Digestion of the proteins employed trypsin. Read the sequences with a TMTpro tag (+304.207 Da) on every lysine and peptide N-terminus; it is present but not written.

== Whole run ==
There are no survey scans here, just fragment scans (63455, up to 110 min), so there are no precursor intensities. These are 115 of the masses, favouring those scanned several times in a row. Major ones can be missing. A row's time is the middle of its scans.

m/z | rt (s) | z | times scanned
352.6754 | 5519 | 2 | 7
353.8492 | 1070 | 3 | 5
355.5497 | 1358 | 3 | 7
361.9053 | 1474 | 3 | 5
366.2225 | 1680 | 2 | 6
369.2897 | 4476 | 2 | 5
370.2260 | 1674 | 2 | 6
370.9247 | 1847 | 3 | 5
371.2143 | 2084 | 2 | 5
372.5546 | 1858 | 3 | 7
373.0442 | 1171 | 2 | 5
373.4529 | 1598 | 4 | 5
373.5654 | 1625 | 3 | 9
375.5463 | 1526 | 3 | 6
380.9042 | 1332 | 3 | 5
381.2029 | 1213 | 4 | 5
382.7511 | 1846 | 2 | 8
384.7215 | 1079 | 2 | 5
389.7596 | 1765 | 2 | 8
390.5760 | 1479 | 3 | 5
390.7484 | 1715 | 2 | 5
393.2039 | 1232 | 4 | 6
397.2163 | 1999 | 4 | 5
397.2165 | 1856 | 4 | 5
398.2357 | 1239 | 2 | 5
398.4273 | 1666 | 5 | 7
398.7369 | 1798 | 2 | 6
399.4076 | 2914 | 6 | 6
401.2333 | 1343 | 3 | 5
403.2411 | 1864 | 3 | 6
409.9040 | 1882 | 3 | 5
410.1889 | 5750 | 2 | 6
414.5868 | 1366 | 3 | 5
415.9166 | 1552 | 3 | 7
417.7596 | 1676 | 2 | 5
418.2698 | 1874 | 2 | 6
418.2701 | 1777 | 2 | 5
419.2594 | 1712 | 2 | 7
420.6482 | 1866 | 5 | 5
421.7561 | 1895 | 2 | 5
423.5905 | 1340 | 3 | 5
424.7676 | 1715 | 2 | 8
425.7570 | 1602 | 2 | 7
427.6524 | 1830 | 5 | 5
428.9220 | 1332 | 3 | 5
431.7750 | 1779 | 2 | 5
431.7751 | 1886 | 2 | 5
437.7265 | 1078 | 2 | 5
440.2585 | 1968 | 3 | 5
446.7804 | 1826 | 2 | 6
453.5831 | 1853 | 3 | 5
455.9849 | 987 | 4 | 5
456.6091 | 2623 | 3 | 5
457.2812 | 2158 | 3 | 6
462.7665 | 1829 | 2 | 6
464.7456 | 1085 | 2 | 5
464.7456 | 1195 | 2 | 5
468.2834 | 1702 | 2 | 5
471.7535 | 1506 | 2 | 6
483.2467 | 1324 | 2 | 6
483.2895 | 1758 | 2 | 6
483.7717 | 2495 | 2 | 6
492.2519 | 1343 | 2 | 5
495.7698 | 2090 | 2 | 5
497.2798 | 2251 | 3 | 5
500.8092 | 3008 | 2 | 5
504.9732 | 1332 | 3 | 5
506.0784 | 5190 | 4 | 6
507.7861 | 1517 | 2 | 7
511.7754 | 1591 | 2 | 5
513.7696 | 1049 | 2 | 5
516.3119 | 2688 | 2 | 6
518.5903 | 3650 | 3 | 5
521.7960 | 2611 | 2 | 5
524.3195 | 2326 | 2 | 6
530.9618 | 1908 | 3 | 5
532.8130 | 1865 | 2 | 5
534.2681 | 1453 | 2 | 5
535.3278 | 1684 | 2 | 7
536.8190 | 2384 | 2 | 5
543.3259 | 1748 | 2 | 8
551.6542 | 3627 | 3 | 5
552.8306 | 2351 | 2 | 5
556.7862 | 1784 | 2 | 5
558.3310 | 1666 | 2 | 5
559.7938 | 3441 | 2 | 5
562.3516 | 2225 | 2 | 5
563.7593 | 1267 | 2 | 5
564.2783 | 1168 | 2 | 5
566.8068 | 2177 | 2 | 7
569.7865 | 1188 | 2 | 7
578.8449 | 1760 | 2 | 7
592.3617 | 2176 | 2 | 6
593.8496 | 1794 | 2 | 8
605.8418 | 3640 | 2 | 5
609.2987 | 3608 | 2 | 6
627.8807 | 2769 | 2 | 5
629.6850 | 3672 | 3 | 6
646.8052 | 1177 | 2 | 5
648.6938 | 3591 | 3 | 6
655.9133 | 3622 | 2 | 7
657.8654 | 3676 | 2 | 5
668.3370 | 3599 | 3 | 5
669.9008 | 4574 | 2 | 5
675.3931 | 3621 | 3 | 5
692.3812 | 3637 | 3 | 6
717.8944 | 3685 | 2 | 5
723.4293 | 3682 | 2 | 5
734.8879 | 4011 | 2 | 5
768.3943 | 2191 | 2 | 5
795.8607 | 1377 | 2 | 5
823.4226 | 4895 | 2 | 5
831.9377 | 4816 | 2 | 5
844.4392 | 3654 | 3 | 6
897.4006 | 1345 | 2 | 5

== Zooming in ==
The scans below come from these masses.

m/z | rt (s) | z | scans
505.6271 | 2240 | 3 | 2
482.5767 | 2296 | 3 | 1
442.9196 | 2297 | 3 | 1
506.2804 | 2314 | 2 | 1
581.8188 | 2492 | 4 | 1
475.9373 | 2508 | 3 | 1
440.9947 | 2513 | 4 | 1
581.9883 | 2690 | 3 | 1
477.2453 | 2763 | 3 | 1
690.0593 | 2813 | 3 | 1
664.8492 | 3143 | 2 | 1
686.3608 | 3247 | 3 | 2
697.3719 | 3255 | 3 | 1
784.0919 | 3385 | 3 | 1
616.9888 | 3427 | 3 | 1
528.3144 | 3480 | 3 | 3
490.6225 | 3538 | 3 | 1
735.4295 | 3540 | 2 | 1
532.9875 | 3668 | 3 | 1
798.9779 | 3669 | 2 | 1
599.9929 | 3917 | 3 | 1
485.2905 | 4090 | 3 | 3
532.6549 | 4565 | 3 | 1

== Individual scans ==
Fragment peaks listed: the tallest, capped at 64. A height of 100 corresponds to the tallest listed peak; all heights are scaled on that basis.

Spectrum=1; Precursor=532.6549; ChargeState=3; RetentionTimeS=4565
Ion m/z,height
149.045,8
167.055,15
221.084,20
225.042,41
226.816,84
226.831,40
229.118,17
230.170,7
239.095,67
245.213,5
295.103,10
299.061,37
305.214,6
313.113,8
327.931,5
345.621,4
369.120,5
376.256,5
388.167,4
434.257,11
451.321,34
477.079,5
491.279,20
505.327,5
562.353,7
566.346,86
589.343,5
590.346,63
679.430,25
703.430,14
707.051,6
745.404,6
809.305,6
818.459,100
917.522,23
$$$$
Assigned peaks:
* 451.321 = y(1)
* 566.346 = y(2)
* 679.430 = y(3)
* 434.257 = b(1)
* 491.279 = b(2)
* 590.346 = b(3)
* 703.430 = b(4)
* 818.459 = b(5)
* 917.522 = b(6)
* 562.353 = a(3)
* 229.118 = internal-LD
* 305.214 = intact tag
ID: EGVLDVIDK, 99%

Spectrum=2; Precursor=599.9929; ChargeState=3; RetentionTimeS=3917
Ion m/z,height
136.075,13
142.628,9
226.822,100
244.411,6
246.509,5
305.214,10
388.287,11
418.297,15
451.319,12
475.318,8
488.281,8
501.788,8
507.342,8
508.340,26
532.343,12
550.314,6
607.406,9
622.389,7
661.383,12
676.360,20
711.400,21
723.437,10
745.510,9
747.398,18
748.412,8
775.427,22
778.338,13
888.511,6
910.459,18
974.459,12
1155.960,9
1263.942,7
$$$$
Assigned peaks:
* 488.281 = y(4)
* 676.360 = y(6)
* 747.398 = y(7)
* 910.459 = y(8)
* 418.297 = b(1)
* 532.343 = b(2)
* 661.383 = b(3)
* 775.427 = b(4)
* 888.511 = b(5)
* 136.075 = imm. Y
* 305.214 = intact tag
ID: INENLYASTALER, 99%

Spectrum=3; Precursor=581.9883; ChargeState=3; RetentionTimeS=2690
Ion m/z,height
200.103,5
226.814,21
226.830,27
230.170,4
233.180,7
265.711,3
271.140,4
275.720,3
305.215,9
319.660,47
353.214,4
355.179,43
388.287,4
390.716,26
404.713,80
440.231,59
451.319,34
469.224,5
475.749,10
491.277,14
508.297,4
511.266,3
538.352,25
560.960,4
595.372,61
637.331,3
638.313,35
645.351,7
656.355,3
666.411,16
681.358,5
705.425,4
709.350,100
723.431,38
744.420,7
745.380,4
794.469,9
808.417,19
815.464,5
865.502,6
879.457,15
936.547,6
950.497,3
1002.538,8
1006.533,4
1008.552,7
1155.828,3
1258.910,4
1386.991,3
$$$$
Assigned peaks:
* 451.319 = y(1)
* 538.352 = y(2)
* 595.372 = y(3)
* 666.411 = y(4)
* 723.431 = y(5)
* 794.469 = y(6)
* 865.502 = y(7)
* 936.547 = y(8)
* 491.277 = b(2)
* 638.313 = b(3)
* 709.350 = b(4)
* 808.417 = b(5)
* 879.457 = b(6)
* 950.497 = b(7)
* 705.425 = y(5)-H2O
* 353.214 = y(5)-H2O++
* 645.351 = b(4)-CH4SO
* 744.420 = b(5)-CH4SO
* 681.358 = a(4)
* 200.103 = internal-AAG
* 271.140 = internal-AAAG
* 305.215 = intact tag
ID: ADM(ox)AVAAAGAGSK, 99%

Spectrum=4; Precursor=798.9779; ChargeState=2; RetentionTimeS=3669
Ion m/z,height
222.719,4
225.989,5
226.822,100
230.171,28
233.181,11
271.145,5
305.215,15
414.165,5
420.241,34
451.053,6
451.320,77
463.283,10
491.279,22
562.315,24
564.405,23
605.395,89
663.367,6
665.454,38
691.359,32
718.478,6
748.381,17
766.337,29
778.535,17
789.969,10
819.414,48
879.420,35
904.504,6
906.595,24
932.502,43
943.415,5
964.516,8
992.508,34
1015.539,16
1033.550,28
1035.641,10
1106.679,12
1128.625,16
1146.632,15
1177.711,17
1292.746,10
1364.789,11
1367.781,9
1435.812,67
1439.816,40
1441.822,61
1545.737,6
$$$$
Assigned peaks:
* 451.320 = y(1)
* 564.405 = y(2)
* 665.454 = y(3)
* 778.535 = y(4)
* 906.595 = y(6)
* 1035.641 = y(7)
* 1106.679 = y(8)
* 1177.711 = y(9)
* 420.241 = b(1)
* 491.279 = b(2)
* 562.315 = b(3)
* 691.359 = b(4)
* 748.381 = b(5)
* 819.414 = b(6)
* 932.502 = b(7)
* 1033.550 = b(8)
* 1146.632 = b(9)
* 1015.539 = b(8)-H2O
* 1128.625 = b(9)-H2O
* 463.283 = a(2)
* 663.367 = a(4)
* 904.504 = a(7)
* 789.969 = prec-H2O++
* 305.215 = intact tag
ID: DAAEGALTIK, 99%

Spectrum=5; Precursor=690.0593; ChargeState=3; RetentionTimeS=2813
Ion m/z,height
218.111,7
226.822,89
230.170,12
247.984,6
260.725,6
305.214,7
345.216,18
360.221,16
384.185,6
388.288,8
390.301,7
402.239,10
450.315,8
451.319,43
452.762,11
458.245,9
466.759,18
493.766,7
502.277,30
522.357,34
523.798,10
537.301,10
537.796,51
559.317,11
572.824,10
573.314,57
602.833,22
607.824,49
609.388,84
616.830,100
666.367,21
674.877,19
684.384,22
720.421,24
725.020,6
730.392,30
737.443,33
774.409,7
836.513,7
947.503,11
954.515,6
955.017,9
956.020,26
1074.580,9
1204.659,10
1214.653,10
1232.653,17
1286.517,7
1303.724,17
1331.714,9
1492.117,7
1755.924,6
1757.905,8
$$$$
Assigned peaks:
* 451.319 = y(1)
* 522.357 = y(2)
* 609.388 = y(3)
* 737.443 = y(4)
* 836.513 = y(5)
* 345.216 = b(3)++
* 402.239 = b(4)++
* 466.759 = b(5)++
* 502.277 = b(6)++
* 1074.580 = b(7)
* 537.796 = b(7)++
* 573.314 = b(8)++
* 1232.653 = b(9)
* 616.830 = b(9)++
* 1331.714 = b(10)
* 666.367 = b(10)++
* 730.392 = b(11)++
* 720.421 = y(4)-NH3
* 360.221 = y(4)-H2O++
* 458.245 = b(5)-NH3++
* 493.766 = b(6)-NH3++
* 1214.653 = b(9)-H2O
* 607.824 = b(9)-H2O++
* 1204.659 = a(9)
* 1303.724 = a(10)
* 684.384 = prec-NH3+++
* 305.214 = intact tag
ID: RLN(deam)NEAAASVQSAK, 90%; RLNN(deam)EAAASVQSAK, 5%
The doubt is over which residue is modified.

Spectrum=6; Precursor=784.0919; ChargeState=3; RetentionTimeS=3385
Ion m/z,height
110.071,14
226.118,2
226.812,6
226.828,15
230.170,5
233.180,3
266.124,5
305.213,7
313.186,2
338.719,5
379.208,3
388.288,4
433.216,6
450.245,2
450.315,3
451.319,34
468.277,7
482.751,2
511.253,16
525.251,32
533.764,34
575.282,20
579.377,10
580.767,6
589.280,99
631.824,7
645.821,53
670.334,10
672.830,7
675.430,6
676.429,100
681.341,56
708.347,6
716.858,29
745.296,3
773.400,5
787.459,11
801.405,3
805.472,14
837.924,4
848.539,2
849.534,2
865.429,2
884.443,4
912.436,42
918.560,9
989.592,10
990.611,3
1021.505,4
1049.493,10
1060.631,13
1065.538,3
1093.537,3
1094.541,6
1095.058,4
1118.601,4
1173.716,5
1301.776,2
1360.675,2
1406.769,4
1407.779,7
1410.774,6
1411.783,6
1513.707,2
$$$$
Assigned peaks:
* 451.319 = y(1)
* 579.377 = y(2)
* 676.429 = y(3)
* 338.719 = y(3)++
* 805.472 = y(4)
* 918.560 = y(5)
* 989.592 = y(6)
* 1060.631 = y(7)
* 1173.716 = y(8)
* 1301.776 = y(9)
* 468.277 = b(1)
* 670.334 = b(3)
* 912.436 = b(5)
* 1049.493 = b(6)
* 525.251 = b(6)++
* 589.280 = b(7)++
* 645.821 = b(8)++
* 681.341 = b(9)++
* 716.858 = b(10)++
* 773.400 = b(11)++
* 837.924 = b(12)++
* 787.459 = y(4)-H2O
* 580.767 = b(7)-NH3++
* 672.830 = b(9)-NH3++
* 708.347 = b(10)-NH3++
* 884.443 = a(5)
* 1021.505 = a(6)
* 226.118 = internal-PQ
* 266.124 = internal-QH
* 313.186 = internal-QLA
* 379.208 = internal-HQL
* 450.245 = internal-HQLA
* 110.071 = imm. H
* 305.213 = intact tag
ID: YSDNQHQLAALEPQK, 99%

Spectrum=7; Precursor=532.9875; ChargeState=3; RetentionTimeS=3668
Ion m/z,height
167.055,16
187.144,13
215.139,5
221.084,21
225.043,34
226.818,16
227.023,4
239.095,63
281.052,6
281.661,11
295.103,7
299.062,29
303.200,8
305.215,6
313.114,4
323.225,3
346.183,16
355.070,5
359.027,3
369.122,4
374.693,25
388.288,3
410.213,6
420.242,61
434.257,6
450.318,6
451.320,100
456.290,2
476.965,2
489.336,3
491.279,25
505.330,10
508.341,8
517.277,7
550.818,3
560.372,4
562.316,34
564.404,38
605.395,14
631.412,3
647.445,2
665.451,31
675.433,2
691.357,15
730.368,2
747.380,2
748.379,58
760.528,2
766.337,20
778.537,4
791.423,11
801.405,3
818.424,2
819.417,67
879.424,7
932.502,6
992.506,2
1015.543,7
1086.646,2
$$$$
Same neutral mass as scan 4, at another charge and at about the same time. Shared peaks include that scan's b(4), b(5), b(6), b(7), y(1), y(2), y(3) and y(4).
Assigned peaks:
* 451.320 = y(1)
* 564.404 = y(2)
* 665.451 = y(3)
* 778.537 = y(4)
* 420.242 = b(1)
* 491.279 = b(2)
* 562.316 = b(3)
* 691.357 = b(4)
* 748.379 = b(5)
* 819.417 = b(6)
* 932.502 = b(7)
* 647.445 = y(3)-H2O
* 760.528 = y(4)-H2O
* 730.368 = b(5)-H2O
* 801.405 = b(6)-H2O
* 1015.543 = b(8)-H2O
* 791.423 = a(6)
* 187.144 = internal-LT-CO
* 215.139 = internal-LT
* 305.215 = intact tag
ID: DAAEGALTIK, 99%

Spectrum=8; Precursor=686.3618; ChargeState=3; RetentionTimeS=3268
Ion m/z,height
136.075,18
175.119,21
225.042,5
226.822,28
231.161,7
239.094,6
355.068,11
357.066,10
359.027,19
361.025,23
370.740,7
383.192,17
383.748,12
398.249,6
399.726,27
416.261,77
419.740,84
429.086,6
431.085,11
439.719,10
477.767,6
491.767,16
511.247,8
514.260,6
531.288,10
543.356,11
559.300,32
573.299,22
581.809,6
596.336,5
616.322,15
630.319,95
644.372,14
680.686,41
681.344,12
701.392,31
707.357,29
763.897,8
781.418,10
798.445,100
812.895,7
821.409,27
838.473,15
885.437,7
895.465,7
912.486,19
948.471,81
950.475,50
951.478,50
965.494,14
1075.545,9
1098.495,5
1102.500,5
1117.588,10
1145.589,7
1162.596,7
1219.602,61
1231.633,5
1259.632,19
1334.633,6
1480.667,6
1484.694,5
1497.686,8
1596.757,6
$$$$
Assigned peaks:
* 175.119 = y(1)
* 416.261 = y(3)
* 531.288 = y(4)
* 644.372 = y(5)
* 701.392 = y(6)
* 798.445 = y(7)
* 399.726 = y(7)++
* 912.486 = y(8)
* 1075.545 = y(9)
* 1219.602 = y(11)
* 1334.633 = y(12)
* 1497.686 = y(13)
* 1596.757 = y(14)
* 231.161 = b(1)++
* 838.473 = b(4)
* 419.740 = b(4)++
* 491.767 = b(6)++
* 1145.589 = b(7)
* 573.299 = b(7)++
* 1259.632 = b(8)
* 630.319 = b(8)++
* 707.357 = b(10)++
* 763.897 = b(11)++
* 821.409 = b(12)++
* 885.437 = b(13)++
* 398.249 = y(3)-H2O
* 514.260 = y(4)-NH3
* 781.418 = y(7)-NH3
* 895.465 = y(8)-NH3
* 1480.667 = y(13)-NH3
* 543.356 = b(2)-NH3
* 965.494 = b(6)-NH3
* 812.895 = b(12)-NH3++
* 1117.588 = a(7)
* 1231.633 = a(8)
* 680.686 = prec-NH3+++
* 383.192 = internal-PGLD
* 511.247 = internal-PGLDQ
* 136.075 = imm. Y
ID: RVYDGSYNPGLDQIR, 99%

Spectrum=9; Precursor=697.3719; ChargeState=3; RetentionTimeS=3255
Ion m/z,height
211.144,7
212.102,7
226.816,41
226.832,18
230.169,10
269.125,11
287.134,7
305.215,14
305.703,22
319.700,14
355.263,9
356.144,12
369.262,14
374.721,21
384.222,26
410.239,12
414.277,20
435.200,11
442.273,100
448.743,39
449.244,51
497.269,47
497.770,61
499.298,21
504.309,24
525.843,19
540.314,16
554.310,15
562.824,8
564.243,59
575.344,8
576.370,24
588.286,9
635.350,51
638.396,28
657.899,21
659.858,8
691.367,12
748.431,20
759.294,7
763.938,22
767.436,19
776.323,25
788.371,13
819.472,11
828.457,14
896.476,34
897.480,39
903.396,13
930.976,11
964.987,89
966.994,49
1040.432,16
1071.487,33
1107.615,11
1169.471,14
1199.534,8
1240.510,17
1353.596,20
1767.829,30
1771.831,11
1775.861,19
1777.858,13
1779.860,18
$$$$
Assigned peaks:
* 435.200 = y(3)
* 564.243 = y(4)
* 776.323 = y(6)
* 1040.432 = y(8)
* 1169.471 = y(9)
* 1240.510 = y(10)
* 1353.596 = y(11)
* 369.262 = b(1)++
* 525.843 = b(4)++
* 576.370 = b(5)++
* 657.899 = b(6)++
* 763.938 = b(8)++
* 828.457 = b(9)++
* 287.134 = y(2)-NH3
* 759.294 = y(6)-NH3
* 691.367 = prec-H2O+++
* 305.215 = intact tag
ID: KLAETYPDEMER, 99%

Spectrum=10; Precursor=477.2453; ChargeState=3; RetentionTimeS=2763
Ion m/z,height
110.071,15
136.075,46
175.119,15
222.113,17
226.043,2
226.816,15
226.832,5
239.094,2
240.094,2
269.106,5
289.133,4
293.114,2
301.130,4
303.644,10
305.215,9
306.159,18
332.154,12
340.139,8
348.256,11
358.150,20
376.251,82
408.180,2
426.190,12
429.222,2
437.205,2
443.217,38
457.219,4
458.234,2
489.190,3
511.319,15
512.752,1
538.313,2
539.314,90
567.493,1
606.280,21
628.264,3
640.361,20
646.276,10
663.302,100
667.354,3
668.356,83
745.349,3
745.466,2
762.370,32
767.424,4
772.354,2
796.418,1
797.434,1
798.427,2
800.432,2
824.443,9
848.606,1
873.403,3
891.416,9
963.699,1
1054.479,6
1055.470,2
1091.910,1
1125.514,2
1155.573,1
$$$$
Assigned peaks:
* 175.119 = y(1)
* 306.159 = y(2)
* 443.217 = y(3)
* 222.113 = y(3)++
* 606.280 = y(4)
* 303.644 = y(4)++
* 663.302 = y(5)
* 332.154 = y(5)++
* 762.370 = y(6)
* 891.416 = y(7)
* 1054.479 = y(8)
* 376.251 = b(1)
* 539.314 = b(2)
* 668.356 = b(3)
* 767.424 = b(4)
* 824.443 = b(5)
* 289.133 = y(2)-NH3
* 426.190 = y(3)-NH3
* 646.276 = y(5)-NH3
* 745.349 = y(6)-NH3
* 873.403 = y(7)-H2O
* 437.205 = y(7)-H2O++
* 348.256 = a(1)
* 511.319 = a(2)
* 640.361 = a(3)
* 269.106 = internal-HM
* 293.114 = internal-YE
* 301.130 = internal-YH
* 358.150 = internal-GYH
* 457.219 = internal-VGYH
* 489.190 = internal-GYHM
* 110.071 = imm. H
* 136.075 = imm. Y
* 305.215 = intact tag
ID: AYEVGYHMR, 99%

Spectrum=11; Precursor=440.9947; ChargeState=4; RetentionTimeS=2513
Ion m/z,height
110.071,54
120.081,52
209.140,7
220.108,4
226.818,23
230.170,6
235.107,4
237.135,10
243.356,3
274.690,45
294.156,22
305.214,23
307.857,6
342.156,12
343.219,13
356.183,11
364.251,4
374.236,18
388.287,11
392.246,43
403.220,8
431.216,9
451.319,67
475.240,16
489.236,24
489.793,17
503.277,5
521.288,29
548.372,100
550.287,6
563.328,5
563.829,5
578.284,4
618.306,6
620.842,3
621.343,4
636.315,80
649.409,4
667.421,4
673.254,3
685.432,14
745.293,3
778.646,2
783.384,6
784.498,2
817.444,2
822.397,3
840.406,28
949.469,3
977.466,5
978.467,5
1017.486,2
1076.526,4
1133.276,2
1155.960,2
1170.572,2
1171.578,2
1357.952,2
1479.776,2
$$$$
Assigned peaks:
* 451.319 = y(1)
* 548.372 = y(2)
* 274.690 = y(2)++
* 685.432 = y(3)
* 343.219 = y(3)++
* 784.498 = y(4)
* 307.857 = y(5)+++
* 489.793 = y(6)++
* 563.328 = y(7)++
* 620.842 = y(8)++
* 392.246 = b(1)
* 521.288 = b(2)
* 636.315 = b(3)
* 783.384 = b(4)
* 840.406 = b(5)
* 977.466 = b(6)
* 489.236 = b(6)++
* 1076.526 = b(7)
* 667.421 = y(3)-H2O
* 503.277 = b(2)-H2O
* 618.306 = b(3)-H2O
* 822.397 = b(5)-H2O
* 364.251 = a(1)
* 949.469 = a(6)
* 209.140 = internal-HV-CO
* 237.135 = internal-HV
* 294.156 = internal-GHV
* 342.156 = internal-FGH
* 431.216 = internal-GHVH
* 110.071 = imm. H
* 120.081 = imm. F
* 305.214 = intact tag
* 563.829 = y(7)++ 13C
* 621.343 = y(8)++ 13C
* 978.467 = b(6) 13C
ID: SEDFGHVHPK, 99%

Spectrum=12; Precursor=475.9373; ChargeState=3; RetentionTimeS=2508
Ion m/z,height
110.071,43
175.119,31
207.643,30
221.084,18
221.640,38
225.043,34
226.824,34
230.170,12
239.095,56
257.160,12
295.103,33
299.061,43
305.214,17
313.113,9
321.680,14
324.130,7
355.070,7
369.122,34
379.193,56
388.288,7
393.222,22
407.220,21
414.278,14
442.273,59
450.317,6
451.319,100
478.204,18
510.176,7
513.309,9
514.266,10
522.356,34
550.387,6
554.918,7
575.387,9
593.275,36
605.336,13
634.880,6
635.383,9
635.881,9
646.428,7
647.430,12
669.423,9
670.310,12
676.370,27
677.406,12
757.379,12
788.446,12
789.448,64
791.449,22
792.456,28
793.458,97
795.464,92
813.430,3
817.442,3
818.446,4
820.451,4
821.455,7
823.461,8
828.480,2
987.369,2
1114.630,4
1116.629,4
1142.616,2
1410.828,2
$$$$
Assigned peaks:
* 451.319 = y(1)
* 522.356 = y(2)
* 669.423 = y(3)
* 442.273 = b(1)
* 221.640 = b(1)++
* 513.309 = b(2)
* 257.160 = b(2)++
* 321.680 = b(3)++
* 757.379 = b(4)
* 379.193 = b(4)++
* 414.278 = a(1)
* 110.071 = imm. H
* 305.214 = intact tag
ID: HAEDFAK, 99%

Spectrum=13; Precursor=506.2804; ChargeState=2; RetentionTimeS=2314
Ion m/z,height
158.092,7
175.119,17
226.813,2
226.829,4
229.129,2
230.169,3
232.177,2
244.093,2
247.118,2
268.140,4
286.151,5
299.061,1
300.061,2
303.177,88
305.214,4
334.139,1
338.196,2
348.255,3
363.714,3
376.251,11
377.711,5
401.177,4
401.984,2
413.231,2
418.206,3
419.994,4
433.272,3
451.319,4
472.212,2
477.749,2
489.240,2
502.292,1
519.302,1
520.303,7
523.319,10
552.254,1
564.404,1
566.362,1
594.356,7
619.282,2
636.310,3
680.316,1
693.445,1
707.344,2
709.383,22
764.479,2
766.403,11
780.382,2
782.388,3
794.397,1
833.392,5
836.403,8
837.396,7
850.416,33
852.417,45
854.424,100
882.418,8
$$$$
Assigned peaks:
* 175.119 = y(1)
* 303.177 = y(3)
* 418.206 = y(4)
* 489.240 = y(5)
* 636.310 = y(6)
* 376.251 = b(1)
* 523.319 = b(2)
* 594.356 = b(3)
* 709.383 = b(4)
* 766.403 = b(5)
* 158.092 = y(1)-NH3
* 229.129 = y(2)-NH3
* 286.151 = y(3)-NH3
* 401.177 = y(4)-NH3
* 472.212 = y(5)-NH3
* 619.282 = y(6)-NH3
* 348.255 = a(1)
* 566.362 = a(3)
* 244.093 = internal-ADG
* 334.139 = internal-FAD
* 305.214 = intact tag
ID: AFADGAR, 99%

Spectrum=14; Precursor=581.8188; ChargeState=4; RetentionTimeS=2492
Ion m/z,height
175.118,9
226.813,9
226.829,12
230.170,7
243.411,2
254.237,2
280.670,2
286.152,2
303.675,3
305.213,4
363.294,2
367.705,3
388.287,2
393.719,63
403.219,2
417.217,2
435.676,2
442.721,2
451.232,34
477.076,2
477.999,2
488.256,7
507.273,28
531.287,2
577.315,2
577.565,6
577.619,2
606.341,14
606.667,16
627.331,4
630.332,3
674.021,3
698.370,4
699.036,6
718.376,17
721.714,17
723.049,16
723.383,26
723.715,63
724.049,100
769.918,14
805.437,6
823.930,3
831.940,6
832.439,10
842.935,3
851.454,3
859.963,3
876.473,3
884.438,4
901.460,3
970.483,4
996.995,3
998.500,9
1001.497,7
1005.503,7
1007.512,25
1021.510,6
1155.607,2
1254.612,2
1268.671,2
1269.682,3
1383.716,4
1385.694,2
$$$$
Assigned peaks:
* 175.118 = y(1)
* 417.217 = y(3)
* 488.256 = y(4)
* 393.719 = y(7)++
* 901.460 = y(8)
* 451.232 = y(8)++
* 859.963 = y(13)++
* 606.667 = y(14)+++
* 507.273 = b(2)
* 606.341 = b(3)
* 805.437 = b(5)
* 876.473 = b(6)
* 769.918 = b(9)++
* 286.152 = y(2)-NH3
* 627.331 = y(5)-NH3
* 698.370 = y(6)-NH3
* 884.438 = y(8)-NH3
* 442.721 = y(8)-NH3++
* 851.454 = y(13)-NH3++
* 832.439 = b(11)-NH3++
* 577.315 = prec-H2O++++
* 577.565 = prec-NH3++++
* 305.213 = intact tag
ID: SDVQAAKDDAARANQR, 99%

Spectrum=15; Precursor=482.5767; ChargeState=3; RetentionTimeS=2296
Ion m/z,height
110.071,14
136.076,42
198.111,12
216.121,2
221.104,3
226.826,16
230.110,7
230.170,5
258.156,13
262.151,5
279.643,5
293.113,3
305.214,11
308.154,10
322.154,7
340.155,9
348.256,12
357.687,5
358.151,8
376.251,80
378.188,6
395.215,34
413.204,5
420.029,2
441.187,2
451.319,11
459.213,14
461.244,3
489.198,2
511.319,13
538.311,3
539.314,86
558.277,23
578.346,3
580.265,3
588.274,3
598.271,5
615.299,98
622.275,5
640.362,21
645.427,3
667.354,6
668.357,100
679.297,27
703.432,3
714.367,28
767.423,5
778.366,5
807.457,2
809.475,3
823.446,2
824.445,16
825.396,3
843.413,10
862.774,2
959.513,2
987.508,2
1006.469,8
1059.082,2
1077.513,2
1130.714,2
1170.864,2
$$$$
Relative to scan 10, the neutral mass is about 15.99 Da heavier. The peaks in common include that scan's b(1), b(2), b(3), b(4) and b(5). Moved by the same mass, divided by the ion's charge: scan 10's y(2) to 322.154, y(3) to 459.213, y(3)++ to 230.110, y(4) to 622.275, y(5) to 679.297.
Assigned peaks:
* 322.154 = y(2)
* 459.213 = y(3)
* 230.110 = y(3)++
* 622.275 = y(4)
* 679.297 = y(5)
* 340.155 = y(5)++
* 778.366 = y(6)
* 376.251 = b(1)
* 539.314 = b(2)
* 668.357 = b(3)
* 767.423 = b(4)
* 824.445 = b(5)
* 987.508 = b(6)
* 258.156 = y(2)-CH4SO
* 395.215 = y(3)-CH4SO
* 198.111 = y(3)-CH4SO++
* 558.277 = y(4)-CH4SO
* 615.299 = y(5)-CH4SO
* 308.154 = y(5)-CH4SO++
* 714.367 = y(6)-CH4SO
* 843.413 = y(7)-CH4SO
* 1006.469 = y(8)-CH4SO
* 348.256 = a(1)
* 511.319 = a(2)
* 640.362 = a(3)
* 959.513 = a(6)
* 461.244 = prec-CH4SO+++
* 293.113 = internal-YE
* 358.151 = internal-GYH
* 110.071 = imm. H
* 136.076 = imm. Y
* 305.214 = intact tag
ID: AYEVGYHM(ox)R, 99%

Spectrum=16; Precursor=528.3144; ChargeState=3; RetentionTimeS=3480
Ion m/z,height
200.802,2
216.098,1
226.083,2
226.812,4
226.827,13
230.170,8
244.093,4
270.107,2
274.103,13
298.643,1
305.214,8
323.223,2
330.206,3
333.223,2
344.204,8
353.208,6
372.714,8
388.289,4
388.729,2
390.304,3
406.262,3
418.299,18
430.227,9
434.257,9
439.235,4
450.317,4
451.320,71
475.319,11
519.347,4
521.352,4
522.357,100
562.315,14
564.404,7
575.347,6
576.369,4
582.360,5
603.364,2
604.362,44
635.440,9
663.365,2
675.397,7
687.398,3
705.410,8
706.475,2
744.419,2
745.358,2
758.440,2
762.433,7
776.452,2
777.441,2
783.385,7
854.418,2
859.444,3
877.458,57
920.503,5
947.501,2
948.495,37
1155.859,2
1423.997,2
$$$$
Assigned peaks:
* 451.320 = y(1)
* 522.357 = y(2)
* 635.440 = y(3)
* 706.475 = y(4)
* 418.299 = b(1)
* 475.319 = b(2)
* 604.362 = b(3)
* 705.410 = b(4)
* 762.433 = b(5)
* 877.458 = b(6)
* 948.495 = b(7)
* 687.398 = b(4)-H2O
* 744.419 = b(5)-H2O
* 859.444 = b(6)-H2O
* 390.304 = a(1)
* 576.369 = a(3)
* 920.503 = a(7)
* 244.093 = internal-GDA
* 274.103 = internal-TGD
* 305.214 = intact tag
ID: LGETGDAIAK, 99%

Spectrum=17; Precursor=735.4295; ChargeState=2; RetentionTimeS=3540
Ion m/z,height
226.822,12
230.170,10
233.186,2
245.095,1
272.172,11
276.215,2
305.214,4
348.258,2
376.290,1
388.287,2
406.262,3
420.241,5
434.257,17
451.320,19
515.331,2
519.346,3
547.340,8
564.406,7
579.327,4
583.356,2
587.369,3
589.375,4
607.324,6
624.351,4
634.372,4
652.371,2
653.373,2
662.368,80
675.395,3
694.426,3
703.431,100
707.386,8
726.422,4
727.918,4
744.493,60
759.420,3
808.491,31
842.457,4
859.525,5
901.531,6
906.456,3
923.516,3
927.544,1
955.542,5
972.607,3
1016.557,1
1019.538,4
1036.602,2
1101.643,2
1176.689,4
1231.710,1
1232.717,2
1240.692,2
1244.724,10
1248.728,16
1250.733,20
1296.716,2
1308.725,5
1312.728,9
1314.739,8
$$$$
Assigned peaks:
* 451.320 = y(1)
* 564.406 = y(2)
* 808.491 = y(4)
* 923.516 = y(5)
* 1036.602 = y(6)
* 434.257 = b(1)
* 547.340 = b(2)
* 662.368 = b(3)
* 759.420 = b(4)
* 906.456 = b(5)
* 1019.538 = b(6)
* 744.493 = y(4)-CH4SO
* 859.525 = y(5)-CH4SO
* 972.607 = y(6)-CH4SO
* 842.457 = b(5)-CH4SO
* 955.542 = b(6)-CH4SO
* 406.262 = a(1)
* 519.346 = a(2)
* 634.372 = a(3)
* 703.431 = prec-CH4SO++
* 726.422 = prec-H2O++
* 305.214 = intact tag
ID: ELDPM(ox)IK, 50%; ELDPM(ox)LK, 50%
Leucine and isoleucine cannot be told apart here.

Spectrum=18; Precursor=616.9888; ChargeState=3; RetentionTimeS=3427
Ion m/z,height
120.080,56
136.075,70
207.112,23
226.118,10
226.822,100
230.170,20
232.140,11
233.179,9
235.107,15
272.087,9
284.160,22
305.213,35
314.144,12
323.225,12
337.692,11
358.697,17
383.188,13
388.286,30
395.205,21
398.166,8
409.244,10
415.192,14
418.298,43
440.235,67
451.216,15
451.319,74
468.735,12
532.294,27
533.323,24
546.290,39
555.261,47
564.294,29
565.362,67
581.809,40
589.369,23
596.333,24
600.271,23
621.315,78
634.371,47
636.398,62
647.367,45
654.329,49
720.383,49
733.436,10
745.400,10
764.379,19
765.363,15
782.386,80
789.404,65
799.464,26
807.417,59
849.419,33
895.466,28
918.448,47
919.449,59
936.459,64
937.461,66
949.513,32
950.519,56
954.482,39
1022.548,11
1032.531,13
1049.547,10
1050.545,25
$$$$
Assigned peaks:
* 232.140 = y(2)
* 440.235 = y(4)
* 555.261 = y(5)
* 654.329 = y(6)
* 782.386 = y(7)
* 895.466 = y(8)
* 564.294 = b(3)
* 621.315 = b(4)
* 720.383 = b(5)
* 807.417 = b(6)
* 954.482 = b(7)
* 764.379 = y(7)-H2O
* 765.363 = y(7)-NH3
* 383.188 = y(7)-NH3++
* 789.404 = b(6)-H2O
* 1049.547 = b(8)-H2O
* 120.080 = imm. F
* 305.213 = intact tag
ID: GSDGVSFIQVDAHGR, 99%

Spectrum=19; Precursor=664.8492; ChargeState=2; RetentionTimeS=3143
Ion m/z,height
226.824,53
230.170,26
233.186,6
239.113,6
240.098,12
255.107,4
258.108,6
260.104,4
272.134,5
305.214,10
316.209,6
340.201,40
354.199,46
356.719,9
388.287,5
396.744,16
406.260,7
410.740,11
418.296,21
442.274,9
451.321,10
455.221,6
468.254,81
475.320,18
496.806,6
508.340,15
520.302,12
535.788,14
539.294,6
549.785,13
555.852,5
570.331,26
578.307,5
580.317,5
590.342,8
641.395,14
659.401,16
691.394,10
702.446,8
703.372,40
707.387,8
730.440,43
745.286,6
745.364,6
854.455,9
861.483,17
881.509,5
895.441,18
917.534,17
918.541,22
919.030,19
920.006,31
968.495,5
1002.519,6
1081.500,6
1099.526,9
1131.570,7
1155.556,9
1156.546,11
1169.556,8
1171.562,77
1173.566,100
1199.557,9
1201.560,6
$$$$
Assigned peaks:
* 895.441 = y(7)
* 590.342 = b(3)
* 691.394 = b(4)
* 854.455 = b(5)
* 272.134 = y(2)-NH3
* 406.260 = a(1)
* 305.214 = intact tag
ID: EGVTYWNR, 55%

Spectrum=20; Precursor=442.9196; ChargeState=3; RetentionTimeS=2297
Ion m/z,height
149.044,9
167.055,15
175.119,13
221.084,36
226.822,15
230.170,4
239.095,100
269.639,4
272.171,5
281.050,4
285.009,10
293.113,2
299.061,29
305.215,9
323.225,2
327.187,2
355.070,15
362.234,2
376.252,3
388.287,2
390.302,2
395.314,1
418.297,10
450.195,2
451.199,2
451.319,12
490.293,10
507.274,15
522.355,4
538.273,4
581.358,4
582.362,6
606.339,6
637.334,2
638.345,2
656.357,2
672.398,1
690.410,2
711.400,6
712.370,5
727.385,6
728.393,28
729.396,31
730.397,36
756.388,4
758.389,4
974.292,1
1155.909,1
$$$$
Assigned peaks:
* 175.119 = y(1)
* 272.171 = y(2)
* 538.273 = y(4)
* 269.639 = y(4)++
* 637.334 = y(5)
* 376.252 = b(1)
* 490.293 = b(2)
* 690.410 = b(4)
* 672.398 = b(4)-H2O
* 305.215 = intact tag
ID: ANISVHEPR, 90%

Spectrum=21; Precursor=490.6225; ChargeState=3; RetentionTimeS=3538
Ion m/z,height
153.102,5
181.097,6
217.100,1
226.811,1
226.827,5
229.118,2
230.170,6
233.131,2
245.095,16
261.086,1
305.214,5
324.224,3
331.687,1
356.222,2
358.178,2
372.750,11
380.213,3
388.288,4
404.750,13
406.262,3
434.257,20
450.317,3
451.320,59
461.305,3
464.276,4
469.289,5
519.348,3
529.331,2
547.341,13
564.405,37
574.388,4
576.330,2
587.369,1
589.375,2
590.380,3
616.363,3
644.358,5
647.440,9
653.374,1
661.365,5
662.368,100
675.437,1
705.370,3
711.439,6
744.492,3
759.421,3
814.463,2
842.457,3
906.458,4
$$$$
Assigned peaks:
* 451.320 = y(1)
* 564.405 = y(2)
* 711.439 = y(3)
* 356.222 = y(3)++
* 404.750 = y(4)++
* 434.257 = b(1)
* 547.341 = b(2)
* 662.368 = b(3)
* 759.421 = b(4)
* 906.458 = b(5)
* 647.440 = y(3)-CH4SO
* 324.224 = y(3)-CH4SO++
* 744.492 = y(4)-CH4SO
* 372.750 = y(4)-CH4SO++
* 529.331 = b(2)-H2O
* 644.358 = b(3)-H2O
* 842.457 = b(5)-CH4SO
* 406.262 = a(1)
* 519.348 = a(2)
* 469.289 = prec-CH4SO+++
* 217.100 = internal-PM(ox)-CO
* 229.118 = internal-LD
* 245.095 = internal-PM(ox)
* 358.178 = internal-PM(ox)I
* 305.214 = intact tag
ID: ELDPM(ox)IK, 50%; ELDPM(ox)LK, 50%
Leucine and isoleucine cannot be told apart here.

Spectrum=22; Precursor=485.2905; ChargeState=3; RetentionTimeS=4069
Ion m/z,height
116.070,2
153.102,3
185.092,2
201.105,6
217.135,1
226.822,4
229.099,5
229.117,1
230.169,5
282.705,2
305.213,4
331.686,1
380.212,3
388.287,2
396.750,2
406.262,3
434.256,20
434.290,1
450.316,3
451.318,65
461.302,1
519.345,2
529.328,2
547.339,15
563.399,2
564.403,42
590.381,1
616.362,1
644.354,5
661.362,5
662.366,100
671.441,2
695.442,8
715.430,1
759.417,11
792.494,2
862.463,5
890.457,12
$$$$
Assigned peaks:
* 451.318 = y(1)
* 564.403 = y(2)
* 282.705 = y(2)++
* 695.442 = y(3)
* 792.494 = y(4)
* 396.750 = y(4)++
* 434.256 = b(1)
* 547.339 = b(2)
* 662.366 = b(3)
* 759.417 = b(4)
* 890.457 = b(5)
* 434.290 = y(1)-NH3
* 529.328 = b(2)-H2O
* 644.354 = b(3)-H2O
* 406.262 = a(1)
* 519.345 = a(2)
* 862.463 = a(5)
* 201.105 = internal-PM-CO
* 229.099 = internal-PM
* 229.117 = internal-LD
* 305.213 = intact tag
ID: ELDPMIK, 50%; ELDPMLK, 50%
Leucine and isoleucine cannot be told apart here.

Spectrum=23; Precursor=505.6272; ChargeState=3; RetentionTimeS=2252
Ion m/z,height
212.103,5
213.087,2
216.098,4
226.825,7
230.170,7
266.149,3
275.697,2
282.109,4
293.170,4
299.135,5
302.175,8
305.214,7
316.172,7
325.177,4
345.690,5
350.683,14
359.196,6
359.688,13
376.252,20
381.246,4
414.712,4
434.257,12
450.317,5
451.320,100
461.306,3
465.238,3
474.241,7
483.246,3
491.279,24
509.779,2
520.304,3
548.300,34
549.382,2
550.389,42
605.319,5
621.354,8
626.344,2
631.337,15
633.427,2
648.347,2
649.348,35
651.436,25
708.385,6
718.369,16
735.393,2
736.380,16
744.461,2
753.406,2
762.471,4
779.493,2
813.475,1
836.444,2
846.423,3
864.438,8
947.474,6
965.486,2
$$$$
Assigned peaks:
* 451.320 = y(1)
* 550.389 = y(2)
* 275.697 = y(2)++
* 651.436 = y(3)
* 779.493 = y(4)
* 376.252 = b(1)
* 491.279 = b(2)
* 548.300 = b(3)
* 649.348 = b(4)
* 736.380 = b(5)
* 864.438 = b(6)
* 965.486 = b(7)
* 633.427 = y(3)-H2O
* 762.471 = y(4)-NH3
* 381.246 = y(4)-H2O++
* 631.337 = b(4)-H2O
* 718.369 = b(5)-H2O
* 846.423 = b(6)-H2O
* 947.474 = b(7)-H2O
* 520.304 = a(3)
* 621.354 = a(4)
* 708.385 = a(5)
* 836.444 = a(6)
* 216.098 = internal-SQ
* 305.214 = intact tag
ID: AN(deam)GTSQTVK, 99%

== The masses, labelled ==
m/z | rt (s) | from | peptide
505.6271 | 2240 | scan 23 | AN(deam)GTSQTVK
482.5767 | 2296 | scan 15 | AYEVGYHM(ox)R
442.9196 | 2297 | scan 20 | ANISVHEPR
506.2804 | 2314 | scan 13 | AFADGAR
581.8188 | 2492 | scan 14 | SDVQAAKDDAARANQR
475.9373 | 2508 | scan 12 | HAEDFAK
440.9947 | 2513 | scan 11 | SEDFGHVHPK
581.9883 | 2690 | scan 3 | ADM(ox)AVAAAGAGSK
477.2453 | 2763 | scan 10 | AYEVGYHMR
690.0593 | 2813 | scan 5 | RLN(deam)NEAAASVQSAK (site uncertain)
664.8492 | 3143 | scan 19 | EGVTYWNR (uncertain)
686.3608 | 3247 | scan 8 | RVYDGSYNPGLDQIR
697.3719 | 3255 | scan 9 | KLAETYPDEMER
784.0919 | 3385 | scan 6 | YSDNQHQLAALEPQK
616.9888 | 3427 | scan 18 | GSDGVSFIQVDAHGR
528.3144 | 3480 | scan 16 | LGETGDAIAK
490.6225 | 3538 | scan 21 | ELDPM(ox)IK (I or L uncertain)
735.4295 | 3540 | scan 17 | ELDPM(ox)IK (I or L uncertain)
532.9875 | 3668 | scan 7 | DAAEGALTIK
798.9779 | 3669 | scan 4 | DAAEGALTIK
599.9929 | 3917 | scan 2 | INENLYASTALER
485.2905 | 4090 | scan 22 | ELDPMIK (I or L uncertain)
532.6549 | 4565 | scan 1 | EGVLDVIDK